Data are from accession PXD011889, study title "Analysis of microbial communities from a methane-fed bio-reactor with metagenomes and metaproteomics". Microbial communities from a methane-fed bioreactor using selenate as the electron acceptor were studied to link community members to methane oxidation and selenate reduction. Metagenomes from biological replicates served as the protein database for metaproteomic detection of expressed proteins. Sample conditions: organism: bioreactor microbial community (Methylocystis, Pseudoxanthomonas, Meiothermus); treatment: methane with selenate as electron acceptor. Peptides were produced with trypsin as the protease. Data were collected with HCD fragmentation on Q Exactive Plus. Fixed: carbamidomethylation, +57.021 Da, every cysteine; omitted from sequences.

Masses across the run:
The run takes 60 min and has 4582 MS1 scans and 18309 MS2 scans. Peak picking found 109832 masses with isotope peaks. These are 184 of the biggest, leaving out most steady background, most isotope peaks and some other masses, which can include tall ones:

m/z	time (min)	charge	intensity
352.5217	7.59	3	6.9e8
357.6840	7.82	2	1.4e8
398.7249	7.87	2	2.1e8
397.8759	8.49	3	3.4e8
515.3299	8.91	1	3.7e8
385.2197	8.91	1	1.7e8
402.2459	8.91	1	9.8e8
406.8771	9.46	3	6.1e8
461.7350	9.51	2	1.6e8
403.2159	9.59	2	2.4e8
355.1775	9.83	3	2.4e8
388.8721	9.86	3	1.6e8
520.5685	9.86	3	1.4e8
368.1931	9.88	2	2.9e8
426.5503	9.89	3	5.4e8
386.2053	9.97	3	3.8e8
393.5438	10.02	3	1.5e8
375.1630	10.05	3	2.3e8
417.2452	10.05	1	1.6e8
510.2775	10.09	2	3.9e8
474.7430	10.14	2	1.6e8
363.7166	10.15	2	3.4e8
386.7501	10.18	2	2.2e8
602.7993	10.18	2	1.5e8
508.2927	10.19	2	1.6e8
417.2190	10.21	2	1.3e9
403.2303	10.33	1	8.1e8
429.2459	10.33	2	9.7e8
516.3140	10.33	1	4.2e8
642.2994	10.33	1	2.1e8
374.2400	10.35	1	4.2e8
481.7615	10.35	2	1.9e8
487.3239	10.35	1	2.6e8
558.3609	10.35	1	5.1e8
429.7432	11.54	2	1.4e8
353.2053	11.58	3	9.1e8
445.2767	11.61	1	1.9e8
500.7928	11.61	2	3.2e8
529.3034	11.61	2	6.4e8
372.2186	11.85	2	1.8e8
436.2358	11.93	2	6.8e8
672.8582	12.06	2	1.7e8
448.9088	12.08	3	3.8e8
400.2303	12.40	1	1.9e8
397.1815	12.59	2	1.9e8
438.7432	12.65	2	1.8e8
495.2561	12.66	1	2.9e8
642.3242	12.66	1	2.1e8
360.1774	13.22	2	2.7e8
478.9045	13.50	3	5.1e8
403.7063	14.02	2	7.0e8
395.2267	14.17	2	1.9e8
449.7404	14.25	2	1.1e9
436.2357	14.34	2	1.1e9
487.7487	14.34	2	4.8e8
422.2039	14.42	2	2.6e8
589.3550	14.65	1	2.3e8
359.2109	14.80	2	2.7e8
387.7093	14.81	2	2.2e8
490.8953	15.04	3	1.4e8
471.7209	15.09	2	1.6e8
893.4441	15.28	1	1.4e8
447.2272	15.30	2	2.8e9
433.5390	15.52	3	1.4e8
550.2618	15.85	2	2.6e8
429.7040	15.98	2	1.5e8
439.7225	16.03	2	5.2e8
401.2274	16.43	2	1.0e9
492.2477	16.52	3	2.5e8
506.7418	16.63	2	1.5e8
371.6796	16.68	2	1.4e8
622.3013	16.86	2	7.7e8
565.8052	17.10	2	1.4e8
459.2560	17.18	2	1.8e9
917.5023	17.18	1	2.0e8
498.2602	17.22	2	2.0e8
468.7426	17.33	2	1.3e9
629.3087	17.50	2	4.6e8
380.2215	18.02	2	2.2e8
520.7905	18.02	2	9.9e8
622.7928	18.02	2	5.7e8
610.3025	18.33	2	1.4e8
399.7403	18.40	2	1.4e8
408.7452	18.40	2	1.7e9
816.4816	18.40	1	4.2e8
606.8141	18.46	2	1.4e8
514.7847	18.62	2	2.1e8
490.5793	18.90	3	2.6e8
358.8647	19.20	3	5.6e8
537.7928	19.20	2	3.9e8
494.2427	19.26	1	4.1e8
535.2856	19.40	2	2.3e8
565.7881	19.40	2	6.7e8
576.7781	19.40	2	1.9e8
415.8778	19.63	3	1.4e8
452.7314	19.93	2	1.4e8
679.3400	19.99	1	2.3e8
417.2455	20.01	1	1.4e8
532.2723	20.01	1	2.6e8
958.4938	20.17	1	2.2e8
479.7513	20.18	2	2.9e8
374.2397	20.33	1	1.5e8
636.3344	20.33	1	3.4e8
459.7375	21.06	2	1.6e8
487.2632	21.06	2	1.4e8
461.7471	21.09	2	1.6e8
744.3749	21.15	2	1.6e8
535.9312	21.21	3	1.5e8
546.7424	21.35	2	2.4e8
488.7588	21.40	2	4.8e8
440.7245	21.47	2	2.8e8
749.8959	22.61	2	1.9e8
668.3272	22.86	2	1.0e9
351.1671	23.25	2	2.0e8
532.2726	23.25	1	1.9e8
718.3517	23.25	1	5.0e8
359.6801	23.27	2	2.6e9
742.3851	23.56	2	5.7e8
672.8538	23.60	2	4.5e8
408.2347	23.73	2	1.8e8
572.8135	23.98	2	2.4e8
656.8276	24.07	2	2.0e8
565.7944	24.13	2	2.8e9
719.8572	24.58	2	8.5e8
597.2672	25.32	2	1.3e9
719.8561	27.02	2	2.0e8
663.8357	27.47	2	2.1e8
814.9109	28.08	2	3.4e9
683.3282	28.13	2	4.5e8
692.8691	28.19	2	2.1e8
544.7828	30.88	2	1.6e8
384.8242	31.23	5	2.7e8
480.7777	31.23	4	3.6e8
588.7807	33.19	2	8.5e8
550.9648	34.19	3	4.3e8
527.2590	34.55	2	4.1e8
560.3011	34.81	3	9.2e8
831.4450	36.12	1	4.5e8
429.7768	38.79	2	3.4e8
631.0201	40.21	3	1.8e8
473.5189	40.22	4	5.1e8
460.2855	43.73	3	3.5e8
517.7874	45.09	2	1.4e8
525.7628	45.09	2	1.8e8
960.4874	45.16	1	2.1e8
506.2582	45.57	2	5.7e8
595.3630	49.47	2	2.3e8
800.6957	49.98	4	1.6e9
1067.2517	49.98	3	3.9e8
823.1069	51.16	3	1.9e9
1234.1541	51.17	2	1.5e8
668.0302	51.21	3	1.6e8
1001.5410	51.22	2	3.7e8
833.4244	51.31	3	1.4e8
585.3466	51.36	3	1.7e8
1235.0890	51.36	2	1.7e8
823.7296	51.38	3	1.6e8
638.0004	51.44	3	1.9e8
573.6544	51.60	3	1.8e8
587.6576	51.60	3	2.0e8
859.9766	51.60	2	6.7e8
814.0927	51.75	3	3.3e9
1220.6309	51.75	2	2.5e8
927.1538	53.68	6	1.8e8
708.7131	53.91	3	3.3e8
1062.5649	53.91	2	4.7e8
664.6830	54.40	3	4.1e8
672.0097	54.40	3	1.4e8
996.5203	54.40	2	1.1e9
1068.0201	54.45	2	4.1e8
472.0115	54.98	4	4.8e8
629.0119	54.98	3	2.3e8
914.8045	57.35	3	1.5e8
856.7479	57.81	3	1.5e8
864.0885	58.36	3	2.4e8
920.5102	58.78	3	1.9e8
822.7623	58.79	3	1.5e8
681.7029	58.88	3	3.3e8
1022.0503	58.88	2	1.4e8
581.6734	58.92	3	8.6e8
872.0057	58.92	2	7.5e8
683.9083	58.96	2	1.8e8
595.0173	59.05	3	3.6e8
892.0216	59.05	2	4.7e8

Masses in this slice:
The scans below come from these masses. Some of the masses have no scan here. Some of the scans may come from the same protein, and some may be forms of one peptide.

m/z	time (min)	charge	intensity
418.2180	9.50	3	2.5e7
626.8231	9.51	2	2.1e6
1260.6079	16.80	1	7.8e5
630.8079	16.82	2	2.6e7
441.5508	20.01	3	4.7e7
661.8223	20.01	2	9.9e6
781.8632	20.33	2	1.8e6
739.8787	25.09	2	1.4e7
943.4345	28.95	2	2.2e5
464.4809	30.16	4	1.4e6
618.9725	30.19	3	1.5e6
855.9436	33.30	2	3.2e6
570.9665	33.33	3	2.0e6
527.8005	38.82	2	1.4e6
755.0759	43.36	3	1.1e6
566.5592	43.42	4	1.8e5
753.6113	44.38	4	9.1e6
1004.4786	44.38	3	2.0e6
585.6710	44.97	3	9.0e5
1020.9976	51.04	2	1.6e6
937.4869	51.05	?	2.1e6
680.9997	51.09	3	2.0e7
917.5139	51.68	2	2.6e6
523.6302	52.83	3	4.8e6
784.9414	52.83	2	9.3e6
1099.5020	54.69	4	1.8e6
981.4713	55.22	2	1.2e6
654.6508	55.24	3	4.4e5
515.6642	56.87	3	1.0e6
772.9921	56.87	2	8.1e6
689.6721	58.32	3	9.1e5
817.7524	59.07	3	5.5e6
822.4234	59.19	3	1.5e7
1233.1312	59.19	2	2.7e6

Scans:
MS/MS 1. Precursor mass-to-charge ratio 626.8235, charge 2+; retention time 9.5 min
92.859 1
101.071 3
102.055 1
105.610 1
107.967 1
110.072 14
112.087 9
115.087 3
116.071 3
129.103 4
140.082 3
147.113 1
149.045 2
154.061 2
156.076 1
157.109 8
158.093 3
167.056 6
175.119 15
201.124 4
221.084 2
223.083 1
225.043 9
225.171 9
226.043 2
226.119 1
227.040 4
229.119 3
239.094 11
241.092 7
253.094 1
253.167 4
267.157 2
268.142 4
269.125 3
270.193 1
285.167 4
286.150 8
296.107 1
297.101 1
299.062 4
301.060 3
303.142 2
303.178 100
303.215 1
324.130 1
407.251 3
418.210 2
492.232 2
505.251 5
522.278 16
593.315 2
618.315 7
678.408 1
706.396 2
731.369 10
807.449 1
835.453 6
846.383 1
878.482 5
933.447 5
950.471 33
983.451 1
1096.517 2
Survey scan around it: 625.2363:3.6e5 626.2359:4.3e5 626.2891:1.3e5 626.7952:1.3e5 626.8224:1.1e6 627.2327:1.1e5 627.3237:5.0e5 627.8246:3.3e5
Call: RLHDAIEDQR, high
Ion assignments: y1 = 175.119 | y2 = 303.178 | y3 = 418.210 | y6 = 731.369 | y8 = 983.451 | y8^2 = 492.232 | b2 = 270.193 | b3 = 407.251 | b4 = 522.278 | b5 = 593.315 | b6 = 706.396 | b7 = 835.453 | b8 = 950.471 | y1-H2O = 157.109 | y1-NH3 = 158.093 | y2-H2O = 285.167 | y2-NH3 = 286.150 | b2-NH3 = 253.167 | b4-NH3 = 505.251 | b8-NH3 = 933.447 | a6 = 678.408 | a7 = 807.449 | p-NH3^2 = 618.315 | HD internal = 253.094 | HDA internal = 324.130 | immonium Q = 101.071 | immonium E = 102.055 | immonium H = 110.072 | immonium R-NH3 = 112.087

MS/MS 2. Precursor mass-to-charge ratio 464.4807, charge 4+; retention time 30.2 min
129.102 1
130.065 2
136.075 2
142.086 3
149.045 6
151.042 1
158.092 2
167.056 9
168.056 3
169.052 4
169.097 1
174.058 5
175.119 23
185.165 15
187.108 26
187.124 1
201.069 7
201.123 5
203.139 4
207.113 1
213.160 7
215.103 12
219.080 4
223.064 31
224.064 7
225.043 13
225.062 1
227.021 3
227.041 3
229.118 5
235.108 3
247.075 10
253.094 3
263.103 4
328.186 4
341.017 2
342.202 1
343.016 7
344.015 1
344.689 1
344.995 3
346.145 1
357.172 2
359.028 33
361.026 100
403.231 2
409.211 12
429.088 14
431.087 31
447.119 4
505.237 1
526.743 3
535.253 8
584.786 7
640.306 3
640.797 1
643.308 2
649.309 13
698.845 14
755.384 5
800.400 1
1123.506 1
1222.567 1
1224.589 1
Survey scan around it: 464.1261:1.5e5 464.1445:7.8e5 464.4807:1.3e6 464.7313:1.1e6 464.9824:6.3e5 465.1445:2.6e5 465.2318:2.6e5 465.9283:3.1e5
Call: MDVLVEVHN(deam)ERELDR, high
Ion assignments: y1 = 175.119 | y3 = 403.231 | y5^2 = 344.689 | y6^2 = 409.211 | y8^2 = 535.253 | y8^3 = 357.172 | y9^2 = 584.786 | y10^2 = 649.309 | y11^2 = 698.845 | y12^2 = 755.384 | b2 = 247.075 | b3 = 346.145 | y1-NH3 = 158.092 | y6-NH3 = 800.400 | y8-NH3^2 = 526.743 | y10-H2O^2 = 640.306 | y10-NH3^2 = 640.797 | a2 = 219.080 | DVL internal = 328.186 | LVE internal = 342.202

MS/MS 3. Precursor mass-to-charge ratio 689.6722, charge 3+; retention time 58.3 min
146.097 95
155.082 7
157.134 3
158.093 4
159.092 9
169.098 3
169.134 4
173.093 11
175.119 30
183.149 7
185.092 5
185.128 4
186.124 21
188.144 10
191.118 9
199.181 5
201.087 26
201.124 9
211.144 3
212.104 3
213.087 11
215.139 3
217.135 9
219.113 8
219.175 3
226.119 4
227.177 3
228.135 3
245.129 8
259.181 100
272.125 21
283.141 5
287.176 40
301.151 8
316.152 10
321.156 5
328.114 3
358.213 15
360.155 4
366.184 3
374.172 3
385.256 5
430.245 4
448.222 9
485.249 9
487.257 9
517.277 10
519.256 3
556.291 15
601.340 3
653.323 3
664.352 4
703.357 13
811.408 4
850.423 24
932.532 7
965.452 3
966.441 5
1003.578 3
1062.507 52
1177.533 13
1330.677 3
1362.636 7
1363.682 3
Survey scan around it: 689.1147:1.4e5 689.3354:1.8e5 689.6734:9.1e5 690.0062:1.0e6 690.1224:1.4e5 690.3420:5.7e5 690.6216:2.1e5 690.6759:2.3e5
Call: (+26)-IFAEAFGKDPDFFAFYR, fairly high
Ion assignments: y1 = 175.119 | y3 = 485.249 | y4 = 556.291 | y5 = 703.357 | y6 = 850.423 | y7 = 965.452 | y8 = 1062.507 | y9 = 1177.533 | y10^2 = 653.323 | b2 = 287.176 | b3 = 358.213 | b4 = 487.257 | y1-NH3 = 158.093 | y2-NH3 = 321.156 | a2 = 259.181 | AE-CO internal = 173.093 | DP-CO internal = 185.092 | GK internal = 186.124 | FA-CO internal = 191.118 | AE internal = 201.087 | DP internal = 213.087 | FA internal = 219.113 | AEA internal = 272.125 | GKD internal = 301.151 | DPD internal = 328.114 | PDF internal = 360.155 | FFA internal = 366.184 | FGKD internal = 448.222

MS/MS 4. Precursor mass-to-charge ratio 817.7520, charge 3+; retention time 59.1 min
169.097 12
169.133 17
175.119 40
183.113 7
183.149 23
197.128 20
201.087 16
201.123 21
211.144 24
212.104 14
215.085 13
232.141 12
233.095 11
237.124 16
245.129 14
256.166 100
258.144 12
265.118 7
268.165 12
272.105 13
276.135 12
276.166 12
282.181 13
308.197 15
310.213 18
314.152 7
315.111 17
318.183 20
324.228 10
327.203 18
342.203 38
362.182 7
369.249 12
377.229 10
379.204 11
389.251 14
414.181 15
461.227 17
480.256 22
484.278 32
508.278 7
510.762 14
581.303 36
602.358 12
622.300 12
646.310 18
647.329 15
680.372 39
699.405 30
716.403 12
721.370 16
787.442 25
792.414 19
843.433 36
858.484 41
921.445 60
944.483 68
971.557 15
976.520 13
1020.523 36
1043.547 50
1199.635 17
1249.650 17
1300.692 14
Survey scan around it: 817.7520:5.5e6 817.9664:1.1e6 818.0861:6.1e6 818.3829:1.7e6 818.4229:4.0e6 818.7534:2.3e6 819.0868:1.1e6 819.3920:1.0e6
Call: VPGCPPIAEVMTGVVTFITTFGR via the M+2 peak, fairly high
Ion assignments: y1 = 175.119 | y2 = 232.141 | y3 = 379.204 | y4 = 480.256 | y5 = 581.303 | b2 = 197.128 | b4 = 414.181 | b7 = 721.370 | b8 = 792.414 | b9 = 921.445 | b10 = 1020.523 | y3-NH3 = 362.182 | a2 = 169.133 | GVV internal = 256.166 | TGV internal = 258.144 | PIA internal = 282.181 | PPI internal = 308.197 | PGC internal = 315.111 | PPIAE internal = 508.278 | PGCPPI internal = 622.300

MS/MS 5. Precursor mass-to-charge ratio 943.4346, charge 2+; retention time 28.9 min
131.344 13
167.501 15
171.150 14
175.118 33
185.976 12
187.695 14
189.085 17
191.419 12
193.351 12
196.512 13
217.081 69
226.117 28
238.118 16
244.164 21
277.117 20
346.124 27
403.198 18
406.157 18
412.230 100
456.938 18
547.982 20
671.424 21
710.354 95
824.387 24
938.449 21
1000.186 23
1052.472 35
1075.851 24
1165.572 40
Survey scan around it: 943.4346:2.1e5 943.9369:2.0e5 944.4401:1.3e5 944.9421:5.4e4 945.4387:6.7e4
Call: no reliable match

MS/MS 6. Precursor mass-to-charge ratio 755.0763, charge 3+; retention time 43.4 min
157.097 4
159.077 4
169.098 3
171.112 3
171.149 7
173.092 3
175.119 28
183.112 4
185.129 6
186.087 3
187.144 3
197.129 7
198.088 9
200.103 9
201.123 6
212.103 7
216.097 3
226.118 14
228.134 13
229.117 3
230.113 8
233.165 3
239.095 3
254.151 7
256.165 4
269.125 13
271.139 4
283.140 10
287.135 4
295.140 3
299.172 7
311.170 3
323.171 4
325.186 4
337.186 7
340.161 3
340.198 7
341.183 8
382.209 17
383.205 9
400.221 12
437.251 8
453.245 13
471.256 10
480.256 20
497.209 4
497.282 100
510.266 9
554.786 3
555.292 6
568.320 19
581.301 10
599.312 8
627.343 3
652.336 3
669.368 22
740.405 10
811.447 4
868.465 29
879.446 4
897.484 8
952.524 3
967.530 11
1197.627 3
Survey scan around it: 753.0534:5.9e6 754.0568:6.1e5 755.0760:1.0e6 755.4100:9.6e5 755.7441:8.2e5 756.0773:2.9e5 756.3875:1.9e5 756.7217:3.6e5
Call: AGGTLAGAAIGAASGAVVGAATAPPQR, high
Ion assignments: y1 = 175.119 | y4 = 497.282 | y5 = 568.320 | y6 = 669.368 | y7 = 740.405 | y8 = 811.447 | y9 = 868.465 | y10 = 967.530 | b3 = 186.087 | b4 = 287.135 | b5 = 400.221 | b6 = 471.256 | b8 = 599.312 | b16 = 1197.627 | y3-NH3 = 383.205 | y4-NH3 = 480.256 | b4-H2O = 269.125 | b5-H2O = 382.209 | b6-H2O = 453.245 | b7-H2O = 510.266 | b8-H2O = 581.301 | b9-H2O = 652.336 | VG internal = 157.097 | GT internal = 159.077 | AP internal = 169.098 | IG internal = 171.112 | AT internal = 173.092 | LA internal = 185.129 | GGT-H2O internal = 198.088 | AGA internal = 200.103 | AAS-H2O internal = 212.103 | GGT internal = 216.097 | PQ internal = 226.118 | GAV internal = 228.134 | AAS internal = 230.113 | AAI internal = 256.165 | AGAA internal = 271.139 | VGAA internal = 299.172 | PPQ internal = 323.171 | ATAP internal = 341.183

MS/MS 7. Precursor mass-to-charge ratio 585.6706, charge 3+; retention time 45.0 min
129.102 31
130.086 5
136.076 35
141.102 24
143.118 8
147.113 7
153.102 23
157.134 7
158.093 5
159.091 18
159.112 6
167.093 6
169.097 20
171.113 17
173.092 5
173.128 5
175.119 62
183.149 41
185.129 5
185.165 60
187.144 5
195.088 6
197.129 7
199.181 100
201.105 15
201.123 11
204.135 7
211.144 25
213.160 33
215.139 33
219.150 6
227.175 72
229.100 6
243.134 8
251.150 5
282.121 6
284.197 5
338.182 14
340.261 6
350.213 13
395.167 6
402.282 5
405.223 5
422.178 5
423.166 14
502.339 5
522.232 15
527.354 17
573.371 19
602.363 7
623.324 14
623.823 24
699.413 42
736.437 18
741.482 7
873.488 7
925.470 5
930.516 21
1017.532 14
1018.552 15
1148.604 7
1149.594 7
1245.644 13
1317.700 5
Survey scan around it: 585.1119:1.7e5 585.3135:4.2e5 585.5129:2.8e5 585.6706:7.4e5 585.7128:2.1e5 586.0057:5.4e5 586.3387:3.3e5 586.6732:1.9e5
Call: LLIVAPMSGHYATLLR, high
Ion assignments: y1 = 175.119 | y4 = 502.339 | y5 = 573.371 | y6 = 736.437 | y7 = 873.488 | y8 = 930.516 | y11 = 1245.644 | y11^2 = 623.324 | b2 = 227.175 | b3 = 340.261 | y1-NH3 = 158.093 | a2 = 199.181 | SGH internal = 282.121 | IVA internal = 284.197 | immonium Y = 136.076

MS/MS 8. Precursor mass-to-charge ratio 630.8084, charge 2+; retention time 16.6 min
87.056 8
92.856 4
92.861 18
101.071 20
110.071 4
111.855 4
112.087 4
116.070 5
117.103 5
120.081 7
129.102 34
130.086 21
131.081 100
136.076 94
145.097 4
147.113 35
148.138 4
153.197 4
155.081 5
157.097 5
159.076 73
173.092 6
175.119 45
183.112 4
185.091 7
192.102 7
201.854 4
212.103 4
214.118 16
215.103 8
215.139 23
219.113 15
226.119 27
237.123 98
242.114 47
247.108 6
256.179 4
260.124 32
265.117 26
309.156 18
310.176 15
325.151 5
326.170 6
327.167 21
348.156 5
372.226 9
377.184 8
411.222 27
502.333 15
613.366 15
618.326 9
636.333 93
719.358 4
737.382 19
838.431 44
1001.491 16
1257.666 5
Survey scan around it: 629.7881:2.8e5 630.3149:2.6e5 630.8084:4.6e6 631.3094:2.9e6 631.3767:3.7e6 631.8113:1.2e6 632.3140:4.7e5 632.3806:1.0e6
Call: SATYTTPQTYK, high
Ion assignments: y1 = 147.113 | y2 = 310.176 | y3 = 411.222 | y5 = 636.333 | y6 = 737.382 | y7 = 838.431 | y8 = 1001.491 | b2 = 159.076 | b3 = 260.124 | y1-H2O = 129.102 | y1-NH3 = 130.086 | y5-H2O = 618.326 | b3-H2O = 242.114 | a2 = 131.081 | AT-CO internal = 145.097 | AT-H2O internal = 155.081 | AT internal = 173.092 | PQ internal = 226.119 | TY-CO internal = 237.123 | TY-H2O internal = 247.108 | TY internal = 265.117 | TPQ-H2O internal = 309.156 | TPQ internal = 327.167 | immonium Q = 101.071 | immonium Y = 136.076

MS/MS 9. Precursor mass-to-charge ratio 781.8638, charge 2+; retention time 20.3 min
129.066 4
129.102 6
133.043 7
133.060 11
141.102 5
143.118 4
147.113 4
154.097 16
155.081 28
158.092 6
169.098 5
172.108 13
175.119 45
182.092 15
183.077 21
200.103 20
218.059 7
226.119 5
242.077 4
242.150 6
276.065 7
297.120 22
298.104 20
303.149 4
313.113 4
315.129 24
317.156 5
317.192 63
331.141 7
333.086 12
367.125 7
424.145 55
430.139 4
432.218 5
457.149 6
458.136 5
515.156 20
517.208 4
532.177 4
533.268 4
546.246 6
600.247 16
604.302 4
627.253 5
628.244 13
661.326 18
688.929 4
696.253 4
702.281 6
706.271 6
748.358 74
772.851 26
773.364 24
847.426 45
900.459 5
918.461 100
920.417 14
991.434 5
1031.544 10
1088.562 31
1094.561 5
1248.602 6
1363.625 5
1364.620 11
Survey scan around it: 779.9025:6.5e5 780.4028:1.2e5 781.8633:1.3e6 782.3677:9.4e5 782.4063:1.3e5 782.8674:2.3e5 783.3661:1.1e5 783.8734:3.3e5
Call: QADCGIAVSGATDAAR, high
Ion assignments: y1 = 175.119 | y3 = 317.192 | y4 = 432.218 | y5 = 533.268 | y6 = 604.302 | y7 = 661.326 | y8 = 748.358 | y9 = 847.426 | y10 = 918.461 | y11 = 1031.544 | y12 = 1088.562 | y13 = 1248.602 | y14 = 1363.625 | b2 = 200.103 | b3 = 315.129 | b5 = 532.177 | y1-NH3 = 158.092 | y10-H2O = 900.459 | b2-H2O = 182.092 | b2-NH3 = 183.077 | b3-H2O = 297.120 | b3-NH3 = 298.104 | b4-H2O = 457.149 | b4-NH3 = 458.136 | b5-NH3 = 515.156 | b6-H2O = 627.253 | b6-NH3 = 628.244 | a2 = 172.108 | p-H2O^2 = 772.851 | GA internal = 129.066 | CG internal = 218.059 | GIA internal = 242.150 | DC internal = 276.065 | CGI internal = 331.141 | DCG internal = 333.086 | immonium C(cam) = 133.043

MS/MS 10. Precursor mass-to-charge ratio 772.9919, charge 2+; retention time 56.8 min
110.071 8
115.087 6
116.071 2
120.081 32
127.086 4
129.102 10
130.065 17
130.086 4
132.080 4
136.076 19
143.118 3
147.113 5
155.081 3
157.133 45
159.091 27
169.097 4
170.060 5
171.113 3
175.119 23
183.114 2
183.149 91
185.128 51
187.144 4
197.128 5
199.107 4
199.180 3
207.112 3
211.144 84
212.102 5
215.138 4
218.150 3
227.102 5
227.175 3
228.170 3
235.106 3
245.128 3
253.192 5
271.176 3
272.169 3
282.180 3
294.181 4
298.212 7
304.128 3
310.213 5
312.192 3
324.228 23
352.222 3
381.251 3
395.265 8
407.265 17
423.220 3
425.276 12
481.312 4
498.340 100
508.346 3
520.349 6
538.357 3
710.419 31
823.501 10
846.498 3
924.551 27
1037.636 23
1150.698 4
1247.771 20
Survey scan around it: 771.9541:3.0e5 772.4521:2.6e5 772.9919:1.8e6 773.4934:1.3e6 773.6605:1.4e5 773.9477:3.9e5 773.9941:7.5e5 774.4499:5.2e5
Call: AILPIITLPDPLLR, high
Ion assignments: y1 = 175.119 | y4 = 498.340 | y6 = 710.419 | y7 = 823.501 | y8 = 924.551 | y9 = 1037.636 | y11 = 1247.771 | b2 = 185.128 | b3 = 298.212 | b4 = 395.265 | b5 = 508.346 | y2-NH3 = 271.176 | y4-NH3 = 481.312 | a2 = 157.133 | LP-CO internal = 183.149 | IT-CO internal = 187.144 | IT-H2O internal = 197.128 | IL-CO internal = 199.180 | LP internal = 211.144 | IT internal = 215.138 | IL internal = 227.175 | TLP-H2O internal = 294.181 | TLP internal = 312.192 | ILP internal = 324.228 | LPDP internal = 423.220 | PIIT internal = 425.276 | PIITL internal = 538.357

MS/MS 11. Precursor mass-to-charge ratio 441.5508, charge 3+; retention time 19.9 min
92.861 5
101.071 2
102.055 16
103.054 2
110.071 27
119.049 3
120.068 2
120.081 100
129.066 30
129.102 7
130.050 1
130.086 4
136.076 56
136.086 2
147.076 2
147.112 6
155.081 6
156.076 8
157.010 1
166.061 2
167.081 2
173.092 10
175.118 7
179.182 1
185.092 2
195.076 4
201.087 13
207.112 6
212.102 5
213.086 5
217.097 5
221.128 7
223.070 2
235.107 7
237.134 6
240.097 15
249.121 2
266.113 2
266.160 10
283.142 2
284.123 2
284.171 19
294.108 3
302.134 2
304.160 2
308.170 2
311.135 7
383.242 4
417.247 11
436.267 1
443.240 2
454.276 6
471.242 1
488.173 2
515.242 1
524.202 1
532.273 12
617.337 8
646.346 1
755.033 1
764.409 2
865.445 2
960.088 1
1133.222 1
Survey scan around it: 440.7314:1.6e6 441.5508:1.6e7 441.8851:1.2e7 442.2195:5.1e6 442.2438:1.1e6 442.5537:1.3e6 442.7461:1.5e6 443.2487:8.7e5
Call: EQAETFYAVHK, high
Ion assignments: y1 = 147.112 | y2 = 284.171 | y3 = 383.242 | y4 = 454.276 | y5 = 617.337 | y6 = 764.409 | y7 = 865.445 | y1-H2O = 129.102 | y1-NH3 = 130.086 | y2-H2O = 266.160 | y4-H2O = 436.267 | b2-H2O = 240.097 | b3-H2O = 311.135 | a1 = 102.055 | AE-CO internal = 173.092 | AE internal = 201.087 | YA-CO internal = 207.112 | TF-CO internal = 221.128 | YA internal = 235.107 | VH internal = 237.134 | TF internal = 249.121 | AET-H2O internal = 284.123 | AET internal = 302.134 | AVH internal = 308.170 | immonium Q = 101.071 | immonium H = 110.071 | immonium F = 120.081 | immonium Y = 136.076

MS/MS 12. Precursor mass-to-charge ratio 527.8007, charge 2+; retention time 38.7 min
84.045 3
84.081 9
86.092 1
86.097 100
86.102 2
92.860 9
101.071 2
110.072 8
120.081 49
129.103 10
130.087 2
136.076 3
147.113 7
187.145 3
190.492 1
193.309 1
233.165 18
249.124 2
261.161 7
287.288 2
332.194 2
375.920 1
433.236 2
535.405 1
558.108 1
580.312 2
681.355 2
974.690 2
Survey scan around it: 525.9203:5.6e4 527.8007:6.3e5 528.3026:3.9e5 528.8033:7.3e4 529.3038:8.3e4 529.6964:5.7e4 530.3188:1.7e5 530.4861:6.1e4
Call: LFITFTGQK, fairly high
Ion assignments: y1 = 147.113 | y3 = 332.194 | y4 = 433.236 | y5 = 580.312 | y6 = 681.355 | b2 = 261.161 | y1-H2O = 129.103 | y1-NH3 = 130.087 | a2 = 233.165 | TF internal = 249.124 | immonium Q-NH3 = 84.045 | immonium K-NH3 = 84.081 | immonium L/I = 86.097 | immonium Q = 101.071 | immonium F = 120.081

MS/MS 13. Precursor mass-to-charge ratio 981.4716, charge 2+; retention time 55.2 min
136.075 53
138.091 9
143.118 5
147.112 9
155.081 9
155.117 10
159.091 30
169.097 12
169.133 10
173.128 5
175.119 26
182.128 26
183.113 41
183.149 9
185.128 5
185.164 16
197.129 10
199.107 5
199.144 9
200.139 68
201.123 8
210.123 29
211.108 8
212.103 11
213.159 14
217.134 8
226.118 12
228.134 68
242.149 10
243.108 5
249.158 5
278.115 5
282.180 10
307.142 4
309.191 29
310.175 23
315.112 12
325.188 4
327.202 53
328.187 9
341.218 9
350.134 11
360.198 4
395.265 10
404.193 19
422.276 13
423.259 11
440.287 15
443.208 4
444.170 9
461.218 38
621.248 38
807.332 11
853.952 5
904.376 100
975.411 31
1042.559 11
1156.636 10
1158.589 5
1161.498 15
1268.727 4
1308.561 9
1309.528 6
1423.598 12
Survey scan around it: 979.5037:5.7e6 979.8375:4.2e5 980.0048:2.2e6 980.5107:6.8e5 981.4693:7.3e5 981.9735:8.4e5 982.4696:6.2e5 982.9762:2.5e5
Call: QVVLVDFWAPWCGPCK, high
Ion assignments: y1 = 147.112 | y2 = 307.142 | y3 = 404.193 | y4 = 461.218 | y5 = 621.248 | y6 = 807.332 | y7 = 904.376 | y8 = 975.411 | y9 = 1161.498 | y10 = 1308.561 | y11 = 1423.598 | b2 = 228.134 | b3 = 327.202 | b4 = 440.287 | y4-H2O = 443.208 | b2-H2O = 210.123 | b2-NH3 = 211.108 | b3-H2O = 309.191 | b3-NH3 = 310.175 | b4-H2O = 422.276 | b4-NH3 = 423.259 | a2 = 200.139 | GP internal = 155.081 | AP internal = 169.097 | VL-CO internal = 185.164 | VV internal = 199.144 | VL internal = 213.159 | CGP internal = 315.112 | LVD internal = 328.187 | PWC internal = 444.170 | immonium W = 159.091

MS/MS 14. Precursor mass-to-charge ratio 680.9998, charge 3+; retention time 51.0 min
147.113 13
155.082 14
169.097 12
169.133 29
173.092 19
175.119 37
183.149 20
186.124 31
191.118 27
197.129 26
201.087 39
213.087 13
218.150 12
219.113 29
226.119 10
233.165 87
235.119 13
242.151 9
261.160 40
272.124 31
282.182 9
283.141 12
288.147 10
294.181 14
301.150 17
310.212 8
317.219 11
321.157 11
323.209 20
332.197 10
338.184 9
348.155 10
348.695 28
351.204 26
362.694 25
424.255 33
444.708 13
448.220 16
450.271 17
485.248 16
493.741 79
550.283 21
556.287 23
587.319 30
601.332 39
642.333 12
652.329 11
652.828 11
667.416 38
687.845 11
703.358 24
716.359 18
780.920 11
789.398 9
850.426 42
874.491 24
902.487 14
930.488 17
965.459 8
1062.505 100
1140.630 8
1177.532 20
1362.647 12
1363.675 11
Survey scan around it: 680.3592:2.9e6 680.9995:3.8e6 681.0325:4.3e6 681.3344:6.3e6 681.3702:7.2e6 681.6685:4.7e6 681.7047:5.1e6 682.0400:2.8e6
Relative to scan 3, the neutral mass is about 26.02 Da lighter. The peaks in common include that scan's y1, y3, y4, y5, y6, y7, y8 and y9. Moved by the same mass: that scan's b2 to 261.160, b3 to 332.197.
Call: IFAEAFGKDPDFFAFYR, high
Ion assignments: y1 = 175.119 | y2 = 338.184 | y3 = 485.248 | y4 = 556.287 | y5 = 703.358 | y6 = 850.426 | y7 = 965.459 | y8 = 1062.505 | y9 = 1177.532 | y11 = 1362.647 | b2 = 261.160 | b3 = 332.197 | y2-NH3 = 321.157 | a2 = 233.165 | AEA internal = 272.124 | GKD internal = 301.150 | FAE internal = 348.155 | FGKD internal = 448.220

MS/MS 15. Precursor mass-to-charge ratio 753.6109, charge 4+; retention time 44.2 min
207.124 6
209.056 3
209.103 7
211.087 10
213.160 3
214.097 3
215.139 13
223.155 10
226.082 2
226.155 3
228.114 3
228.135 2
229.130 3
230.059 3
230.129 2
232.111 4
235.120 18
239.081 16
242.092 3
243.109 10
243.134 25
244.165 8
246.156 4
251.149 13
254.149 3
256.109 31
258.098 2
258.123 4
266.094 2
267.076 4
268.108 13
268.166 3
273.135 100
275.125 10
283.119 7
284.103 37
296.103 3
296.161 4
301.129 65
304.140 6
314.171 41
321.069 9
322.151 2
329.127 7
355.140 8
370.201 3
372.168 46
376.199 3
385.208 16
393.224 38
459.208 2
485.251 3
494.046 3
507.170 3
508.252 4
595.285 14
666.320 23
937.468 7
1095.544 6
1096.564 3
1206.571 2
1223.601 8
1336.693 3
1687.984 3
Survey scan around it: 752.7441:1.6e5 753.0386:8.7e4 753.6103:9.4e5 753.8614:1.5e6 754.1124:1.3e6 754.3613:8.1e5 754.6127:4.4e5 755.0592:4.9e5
Call: NWAIEAICCVAPHHIQGTGTISSDFAR, fairly high
Ion assignments: y2 = 246.156 | y3 = 393.224 | y4 = 508.252 | y5 = 595.285 | b2 = 301.129 | b3 = 372.168 | b4 = 485.251 | y2-NH3 = 229.130 | y3-NH3 = 376.199 | b2-H2O = 283.119 | b2-NH3 = 284.103 | b3-NH3 = 355.140 | a2 = 273.135 | PH-CO internal = 207.124 | TI internal = 215.139 | HI-CO internal = 223.155 | WA-CO internal = 230.129 | PH internal = 235.120 | IE internal = 243.134 | HI internal = 251.149 | WA internal = 258.123 | VAP internal = 268.166 | HH internal = 275.125 | AIE-H2O internal = 296.161 | AIE internal = 314.171 | CC internal = 321.069 | AIEA internal = 385.208

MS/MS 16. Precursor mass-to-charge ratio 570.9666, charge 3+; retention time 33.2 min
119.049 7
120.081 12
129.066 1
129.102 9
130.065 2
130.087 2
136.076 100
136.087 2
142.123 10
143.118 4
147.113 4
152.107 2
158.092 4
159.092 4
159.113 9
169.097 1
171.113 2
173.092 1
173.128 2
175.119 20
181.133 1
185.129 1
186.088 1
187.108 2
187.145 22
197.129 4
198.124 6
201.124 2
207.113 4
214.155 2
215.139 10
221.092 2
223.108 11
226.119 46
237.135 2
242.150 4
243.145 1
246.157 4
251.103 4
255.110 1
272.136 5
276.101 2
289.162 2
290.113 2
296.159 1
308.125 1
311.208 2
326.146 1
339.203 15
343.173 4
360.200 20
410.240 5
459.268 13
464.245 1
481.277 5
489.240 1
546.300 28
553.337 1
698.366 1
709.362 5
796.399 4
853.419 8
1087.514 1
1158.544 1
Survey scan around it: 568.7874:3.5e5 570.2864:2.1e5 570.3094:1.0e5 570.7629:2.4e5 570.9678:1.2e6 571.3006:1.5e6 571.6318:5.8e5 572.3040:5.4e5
Call: LTPQISAFGSYSVANR, high
Ion assignments: y1 = 175.119 | y2 = 289.162 | y3 = 360.200 | y4 = 459.268 | y5 = 546.300 | y6 = 709.362 | y7 = 796.399 | y8 = 853.419 | y11 = 1158.544 | b2 = 215.139 | b5 = 553.337 | y1-NH3 = 158.092 | y2-NH3 = 272.136 | y3-NH3 = 343.173 | b2-H2O = 197.129 | a2 = 187.145 | VA-CO internal = 143.118 | SV-CO internal = 159.113 | SV-H2O internal = 169.097 | VA internal = 171.113 | IS-CO internal = 173.128 | AN internal = 186.088 | SV internal = 187.108 | PQ-CO internal = 198.124 | IS internal = 201.124 | QI-CO internal = 214.155 | SY-CO internal = 223.108 | PQ internal = 226.119 | QI internal = 242.150 | SY internal = 251.103 | GSY-H2O internal = 290.113 | GSY internal = 308.125 | PQI internal = 339.203 | immonium F = 120.081 | immonium Y = 136.076

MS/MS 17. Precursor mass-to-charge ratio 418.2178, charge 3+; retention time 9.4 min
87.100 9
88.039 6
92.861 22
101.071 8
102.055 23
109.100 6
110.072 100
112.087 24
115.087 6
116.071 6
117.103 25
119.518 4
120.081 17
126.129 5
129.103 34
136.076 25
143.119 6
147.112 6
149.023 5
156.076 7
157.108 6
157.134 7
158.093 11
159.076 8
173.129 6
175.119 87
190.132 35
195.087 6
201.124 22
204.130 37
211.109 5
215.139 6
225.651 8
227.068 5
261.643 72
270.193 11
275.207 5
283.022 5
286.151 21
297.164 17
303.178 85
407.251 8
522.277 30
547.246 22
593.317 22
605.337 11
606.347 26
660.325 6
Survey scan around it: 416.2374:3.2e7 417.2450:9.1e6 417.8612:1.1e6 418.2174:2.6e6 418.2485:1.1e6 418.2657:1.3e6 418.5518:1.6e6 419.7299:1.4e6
Same neutral mass as scan 1, in a different charge state and at about the same time. Shared peaks include that scan's b2, b3, b4, b5, y1 and y2.
Call: RLHDAIEDQR, high
Ion assignments: y1 = 175.119 | y2 = 303.178 | y4 = 547.246 | y5 = 660.325 | b2 = 270.193 | b3 = 407.251 | b3^2 = 204.130 | b4 = 522.277 | b4^2 = 261.643 | b5 = 593.317 | b5^2 = 297.164 | y1-H2O = 157.108 | y1-NH3 = 158.093 | y2-NH3 = 286.151 | immonium D = 88.039 | immonium Q = 101.071 | immonium E = 102.055 | immonium H = 110.072 | immonium R-NH3 = 112.087

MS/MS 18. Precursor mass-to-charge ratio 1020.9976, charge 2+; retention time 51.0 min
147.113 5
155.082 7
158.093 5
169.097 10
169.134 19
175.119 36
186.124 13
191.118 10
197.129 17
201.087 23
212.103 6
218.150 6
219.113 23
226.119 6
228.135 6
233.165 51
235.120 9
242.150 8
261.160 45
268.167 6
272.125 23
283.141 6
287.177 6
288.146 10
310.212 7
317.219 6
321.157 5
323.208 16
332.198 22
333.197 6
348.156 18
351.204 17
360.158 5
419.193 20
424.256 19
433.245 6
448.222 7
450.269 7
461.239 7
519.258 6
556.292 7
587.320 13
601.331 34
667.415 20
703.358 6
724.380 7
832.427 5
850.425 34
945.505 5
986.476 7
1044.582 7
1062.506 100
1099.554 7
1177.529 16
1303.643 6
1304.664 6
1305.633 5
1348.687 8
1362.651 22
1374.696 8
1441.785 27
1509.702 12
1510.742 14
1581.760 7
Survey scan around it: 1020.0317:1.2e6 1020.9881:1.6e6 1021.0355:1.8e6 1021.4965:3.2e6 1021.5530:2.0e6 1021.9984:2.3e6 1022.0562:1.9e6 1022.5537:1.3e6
The same neutral mass as scan 14, at another charge and at about the same time. The peaks in common include that scan's b3, y1, y4, y5, y6, y8, y9 and y11.
Call: IFAEAFGKDPDFFAFYR, high
Ion assignments: y1 = 175.119 | y4 = 556.292 | y5 = 703.358 | y6 = 850.425 | y8 = 1062.506 | y9 = 1177.529 | y10 = 1305.633 | y11 = 1362.651 | b2 = 261.160 | b3 = 332.198 | b4 = 461.239 | y1-NH3 = 158.093 | y2-NH3 = 321.157 | a2 = 233.165 | a4 = 433.245 | GK internal = 186.124 | FA-CO internal = 191.118 | AE internal = 201.087 | FA internal = 219.113 | AEA internal = 272.125 | FAE internal = 348.156 | PDF internal = 360.158 | FAEA internal = 419.193 | FGKD internal = 448.222

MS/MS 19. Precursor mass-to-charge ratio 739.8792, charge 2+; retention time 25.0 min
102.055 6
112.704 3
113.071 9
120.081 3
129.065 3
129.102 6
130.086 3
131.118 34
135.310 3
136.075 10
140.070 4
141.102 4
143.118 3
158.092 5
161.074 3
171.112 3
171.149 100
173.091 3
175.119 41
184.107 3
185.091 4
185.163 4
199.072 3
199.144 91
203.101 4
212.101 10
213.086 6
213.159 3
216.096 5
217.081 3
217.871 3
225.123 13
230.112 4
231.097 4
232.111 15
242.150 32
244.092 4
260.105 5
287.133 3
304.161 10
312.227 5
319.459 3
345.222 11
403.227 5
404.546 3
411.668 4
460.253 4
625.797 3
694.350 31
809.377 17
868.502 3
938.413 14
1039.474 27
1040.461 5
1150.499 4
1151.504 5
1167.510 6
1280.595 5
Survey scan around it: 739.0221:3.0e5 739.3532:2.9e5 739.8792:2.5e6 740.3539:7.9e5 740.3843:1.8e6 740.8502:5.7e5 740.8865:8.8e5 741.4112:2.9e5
Call: VVIQTEDGAYVER, high
Ion assignments: y1 = 175.119 | y2 = 304.161 | y3 = 403.227 | y6 = 694.350 | y7 = 809.377 | y8 = 938.413 | y9 = 1039.474 | b2 = 199.144 | b3 = 312.227 | y1-NH3 = 158.092 | y2-NH3 = 287.133 | y10-NH3 = 1150.499 | a2 = 171.149 | GA internal = 129.065 | VI-CO internal = 185.163 | TE-CO internal = 203.101 | QT-H2O internal = 212.101 | TE-H2O internal = 213.086 | VI internal = 213.159 | QT internal = 230.112 | TE internal = 231.097 | IQ internal = 242.150 | DGA internal = 244.092 | immonium E = 102.055 | immonium Y = 136.075 | y10-NH3 isotope = 1151.504

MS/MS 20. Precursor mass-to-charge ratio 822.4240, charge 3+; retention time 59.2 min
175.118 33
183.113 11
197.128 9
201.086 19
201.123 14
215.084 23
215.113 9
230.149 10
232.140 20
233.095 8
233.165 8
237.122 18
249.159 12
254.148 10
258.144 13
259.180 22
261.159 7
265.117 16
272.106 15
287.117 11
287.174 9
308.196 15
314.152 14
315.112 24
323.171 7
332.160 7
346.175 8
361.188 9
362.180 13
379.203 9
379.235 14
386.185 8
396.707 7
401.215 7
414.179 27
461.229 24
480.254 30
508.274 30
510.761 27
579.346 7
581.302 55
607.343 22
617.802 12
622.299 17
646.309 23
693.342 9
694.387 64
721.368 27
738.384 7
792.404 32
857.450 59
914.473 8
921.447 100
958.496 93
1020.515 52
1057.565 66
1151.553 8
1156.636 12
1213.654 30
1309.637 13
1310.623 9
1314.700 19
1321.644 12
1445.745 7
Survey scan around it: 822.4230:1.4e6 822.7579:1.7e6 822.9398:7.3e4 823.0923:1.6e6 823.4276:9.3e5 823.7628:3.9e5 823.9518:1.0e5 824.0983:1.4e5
Call: VPGCPPIAEVMTGVVTYITTFGR, fairly high
Ion assignments: y1 = 175.118 | y2 = 232.140 | y4 = 480.254 | y5 = 581.302 | y6 = 694.387 | y7 = 857.450 | y8 = 958.496 | y9 = 1057.565 | y10 = 1156.636 | y11 = 1213.654 | y12 = 1314.700 | y13 = 1445.745 | b2 = 197.128 | b3 = 254.148 | b4 = 414.179 | b7 = 721.368 | b8 = 792.404 | b9 = 921.447 | b10 = 1020.515 | b11 = 1151.553 | y2-NH3 = 215.113 | y3-NH3 = 362.180 | a4 = 386.185 | VT-H2O internal = 183.113 | AE internal = 201.086 | VT internal = 201.123 | MT-H2O internal = 215.084 | MT internal = 233.095 | TY-CO internal = 237.122 | TGV internal = 258.144 | TY internal = 265.117 | PPI internal = 308.196 | VMT-H2O internal = 314.152 | PGC internal = 315.112 | VMT internal = 332.160 | PPIA internal = 379.235 | PPIAE internal = 508.274 | PPIAEV internal = 607.343 | PGCPPI internal = 622.299

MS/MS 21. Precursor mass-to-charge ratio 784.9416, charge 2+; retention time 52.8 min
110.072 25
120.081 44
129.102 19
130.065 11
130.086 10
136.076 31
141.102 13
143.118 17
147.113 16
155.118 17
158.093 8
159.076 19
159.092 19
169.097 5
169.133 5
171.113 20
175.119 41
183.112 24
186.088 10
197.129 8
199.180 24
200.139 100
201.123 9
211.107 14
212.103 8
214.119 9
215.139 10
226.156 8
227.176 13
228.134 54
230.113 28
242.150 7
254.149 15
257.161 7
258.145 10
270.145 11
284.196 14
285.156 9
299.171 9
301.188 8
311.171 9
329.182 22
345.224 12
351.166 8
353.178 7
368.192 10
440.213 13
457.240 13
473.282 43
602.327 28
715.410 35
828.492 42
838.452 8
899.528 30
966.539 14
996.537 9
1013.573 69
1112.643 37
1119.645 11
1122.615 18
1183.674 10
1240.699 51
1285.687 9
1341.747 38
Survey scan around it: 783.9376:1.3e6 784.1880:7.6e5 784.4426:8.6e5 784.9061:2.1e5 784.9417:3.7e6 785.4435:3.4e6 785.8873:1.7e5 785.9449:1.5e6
Call: NLTGAVNAIIEGAGLR, high
Ion assignments: y1 = 175.119 | y3 = 345.224 | y5 = 473.282 | y6 = 602.327 | y7 = 715.410 | y8 = 828.492 | y9 = 899.528 | y10 = 1013.573 | y11 = 1112.643 | y12 = 1183.674 | y13 = 1240.699 | y14 = 1341.747 | b2 = 228.134 | b3 = 329.182 | b5 = 457.240 | y1-NH3 = 158.093 | y10-NH3 = 996.537 | b2-NH3 = 211.107 | b3-H2O = 311.171 | b4-H2O = 368.192 | b5-NH3 = 440.213 | a2 = 200.139 | a3 = 301.188 | AV-CO internal = 143.118 | TG internal = 159.076 | AV internal = 171.113 | NA internal = 186.088 | LT-H2O internal = 197.129 | II-CO internal = 199.180 | TGA-H2O internal = 212.103 | VN internal = 214.119 | LT internal = 215.139 | II internal = 227.176 | TGA internal = 230.113 | AGL internal = 242.150 | AVN internal = 285.156 | NAI internal = 299.171

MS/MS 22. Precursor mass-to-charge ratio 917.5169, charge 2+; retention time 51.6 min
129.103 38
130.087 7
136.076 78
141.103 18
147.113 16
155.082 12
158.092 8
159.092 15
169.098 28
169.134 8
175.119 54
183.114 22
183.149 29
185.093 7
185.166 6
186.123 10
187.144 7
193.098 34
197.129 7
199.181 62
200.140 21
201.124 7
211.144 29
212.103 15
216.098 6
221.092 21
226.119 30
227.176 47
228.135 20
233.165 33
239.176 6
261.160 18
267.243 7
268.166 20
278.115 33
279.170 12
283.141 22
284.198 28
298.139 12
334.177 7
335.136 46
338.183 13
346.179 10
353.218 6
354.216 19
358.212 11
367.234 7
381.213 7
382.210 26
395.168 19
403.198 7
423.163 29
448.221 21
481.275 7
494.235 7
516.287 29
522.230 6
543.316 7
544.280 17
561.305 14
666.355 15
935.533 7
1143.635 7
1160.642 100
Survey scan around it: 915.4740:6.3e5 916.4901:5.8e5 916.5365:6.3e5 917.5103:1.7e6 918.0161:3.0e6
Call: ILGYNLPQGVISQLYR, high
Ion assignments: y1 = 175.119 | y2 = 338.183 | y5 = 666.355 | y8 = 935.533 | y10 = 1160.642 | b2 = 227.176 | b3 = 284.198 | b5 = 561.305 | y1-NH3 = 158.092 | b5-NH3 = 544.280 | a2 = 199.181 | PQG internal = 283.141 | LGY internal = 334.177 | GYN internal = 335.136 | PQGV internal = 382.210 | LGYN internal = 448.221 | immonium Y = 136.076

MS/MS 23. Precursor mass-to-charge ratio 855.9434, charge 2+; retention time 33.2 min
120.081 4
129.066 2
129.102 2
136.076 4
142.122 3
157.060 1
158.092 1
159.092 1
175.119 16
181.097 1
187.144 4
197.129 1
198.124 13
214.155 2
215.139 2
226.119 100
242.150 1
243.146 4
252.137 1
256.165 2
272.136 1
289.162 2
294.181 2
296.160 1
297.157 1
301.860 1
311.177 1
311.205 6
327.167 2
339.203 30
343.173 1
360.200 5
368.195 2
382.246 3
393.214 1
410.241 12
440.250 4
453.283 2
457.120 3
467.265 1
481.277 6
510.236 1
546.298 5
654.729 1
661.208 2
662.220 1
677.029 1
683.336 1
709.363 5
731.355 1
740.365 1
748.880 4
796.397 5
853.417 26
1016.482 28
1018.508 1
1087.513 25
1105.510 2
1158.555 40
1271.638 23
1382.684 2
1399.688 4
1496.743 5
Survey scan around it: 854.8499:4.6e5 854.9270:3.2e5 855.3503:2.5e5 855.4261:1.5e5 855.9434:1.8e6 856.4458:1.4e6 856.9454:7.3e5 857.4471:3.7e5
Same neutral mass as scan 16, at another charge and at about the same time. Recurring here: that scan's y1, y2, y3, y5, y6, y7, y8 and y11.
Call: LTPQISAFGSYSVANR, high
Ion assignments: y1 = 175.119 | y2 = 289.162 | y3 = 360.200 | y5 = 546.298 | y6 = 709.363 | y7 = 796.397 | y8 = 853.417 | y11 = 1158.555 | y12 = 1271.638 | y13 = 1399.688 | y14 = 1496.743 | y14^2 = 748.880 | b2 = 215.139 | b4 = 440.250 | y1-NH3 = 158.092 | y2-NH3 = 272.136 | y3-NH3 = 343.173 | y14-NH3^2 = 740.365 | b2-H2O = 197.129 | b3-H2O = 294.181 | a2 = 187.144 | TPQ internal = 327.167 | PQI internal = 339.203 | immonium F = 120.081 | immonium Y = 136.076

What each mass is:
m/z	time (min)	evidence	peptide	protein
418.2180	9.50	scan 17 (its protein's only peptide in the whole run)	RLHDAIEDQR	Parvulin-like PPIase (A0A9W6LS57) (rests on one peptide)
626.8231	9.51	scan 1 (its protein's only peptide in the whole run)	RLHDAIEDQR	Parvulin-like PPIase (A0A9W6LS57) (rests on one peptide)
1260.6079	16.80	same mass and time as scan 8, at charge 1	SATYTTPQTYK	TonB-dependent receptor (A0A9W6GRV6)
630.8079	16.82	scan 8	SATYTTPQTYK	TonB-dependent receptor (A0A9W6GRV6)
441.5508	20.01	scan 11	EQAETFYAVHK	ndk
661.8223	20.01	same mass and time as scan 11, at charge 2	EQAETFYAVHK	ndk
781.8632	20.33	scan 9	QADCGIAVSGATDAAR	Plasma-membrane proton-efflux P-type ATPase (A0A9W6GW65)
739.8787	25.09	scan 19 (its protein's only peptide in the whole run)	VVIQTEDGAYVER	efp (rests on one peptide)
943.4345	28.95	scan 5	unknown	-
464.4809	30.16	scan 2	MDVLVEVHN(deam)ERELDR	trpC
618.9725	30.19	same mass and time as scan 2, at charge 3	MDVLVEVHN(deam)ERELDR	trpC
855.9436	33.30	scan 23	LTPQISAFGSYSVANR	TonB-dependent receptor (A0A9W6GRV6)
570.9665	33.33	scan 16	LTPQISAFGSYSVANR	TonB-dependent receptor (A0A9W6GRV6)
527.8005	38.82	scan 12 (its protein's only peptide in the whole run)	LFITFTGQK	Efflux RND transporter periplasmic adaptor subunit (A0ABX6ENH8) (rests on one peptide)
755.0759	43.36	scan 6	AGGTLAGAAIGAASGAVVGAATAPPQR	Glycine zipper domain-containing protein (A0ABX6EJN1)
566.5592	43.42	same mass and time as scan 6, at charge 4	AGGTLAGAAIGAASGAVVGAATAPPQR	Glycine zipper domain-containing protein (A0ABX6EJN1)
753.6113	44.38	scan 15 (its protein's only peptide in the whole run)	NWAIEAICCVAPHHIQGTGTISSDFAR	OmpW family protein (A0A3G8M7G7) (rests on one peptide)
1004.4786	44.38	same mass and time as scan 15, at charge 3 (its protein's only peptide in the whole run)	NWAIEAICCVAPHHIQGTGTISSDFAR	OmpW family protein (A0A3G8M7G7) (rests on one peptide)
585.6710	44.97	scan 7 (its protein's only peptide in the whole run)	LLIVAPMSGHYATLLR	Esterase (A0A9W6GRL2) (rests on one peptide)
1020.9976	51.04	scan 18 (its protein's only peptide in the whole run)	IFAEAFGKDPDFFAFYR	Protein HflC (A0A9W6GV47) (rests on one peptide)
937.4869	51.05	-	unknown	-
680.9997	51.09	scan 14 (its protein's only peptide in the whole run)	IFAEAFGKDPDFFAFYR	Protein HflC (A0A9W6GV47) (rests on one peptide)
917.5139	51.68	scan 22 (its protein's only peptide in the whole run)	ILGYNLPQGVISQLYR	Acyl CoA:acetate/3-ketoacid CoA transferase (A0A9W6GQL1) (rests on one peptide)
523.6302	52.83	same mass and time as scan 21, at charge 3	NLTGAVNAIIEGAGLR	ndk
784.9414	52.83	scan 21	NLTGAVNAIIEGAGLR	ndk
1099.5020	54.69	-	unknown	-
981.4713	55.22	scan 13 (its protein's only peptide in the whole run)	QVVLVDFWAPWCGPCK	Thioredoxin (A0A9W6GTK8) (rests on one peptide)
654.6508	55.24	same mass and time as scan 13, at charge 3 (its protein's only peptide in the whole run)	QVVLVDFWAPWCGPCK	Thioredoxin (A0A9W6GTK8) (rests on one peptide)
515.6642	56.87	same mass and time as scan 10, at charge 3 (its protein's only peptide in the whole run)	AILPIITLPDPLLR	def (rests on one peptide)
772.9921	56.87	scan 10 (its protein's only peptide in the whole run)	AILPIITLPDPLLR	def (rests on one peptide)
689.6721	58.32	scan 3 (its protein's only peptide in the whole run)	(+26)-IFAEAFGKDPDFFAFYR	Protein HflC (A0A9W6GV47) (rests on one peptide)
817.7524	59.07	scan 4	VPGCPPIAEVMTGVVTFITTFGR via the M+2 peak	Uptake hydrogenase small subunit (A0A9W6GTK1)
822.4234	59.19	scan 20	VPGCPPIAEVMTGVVTYITTFGR	a variant or close relative of Uptake hydrogenase small subunit (A0A9W6GTK1)
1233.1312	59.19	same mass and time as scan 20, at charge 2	VPGCPPIAEVMTGVVTYITTFGR	a variant or close relative of Uptake hydrogenase small subunit (A0A9W6GTK1)

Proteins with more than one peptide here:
- Scans 4 and 20: 2 peptides of Uptake hydrogenase small subunit (hupA_2, A0A9W6GTK1, Methylocystis echinoides) or of its close relatives.
- Scans 8, 16 and 23: 2 peptides of TonB-dependent receptor (LMG27198_07800, A0A9W6GRV6, Methylocystis echinoides). These scans cover residues 302-312 and 531-546 of its 1162 residues.
- Scans 11 and 21: 2 peptides of Nucleoside diphosphate kinase (ndk, A0A9W6GUA8, Methylocystis echinoides). These scans cover residues 18-33 and 45-55 of its 140 residues.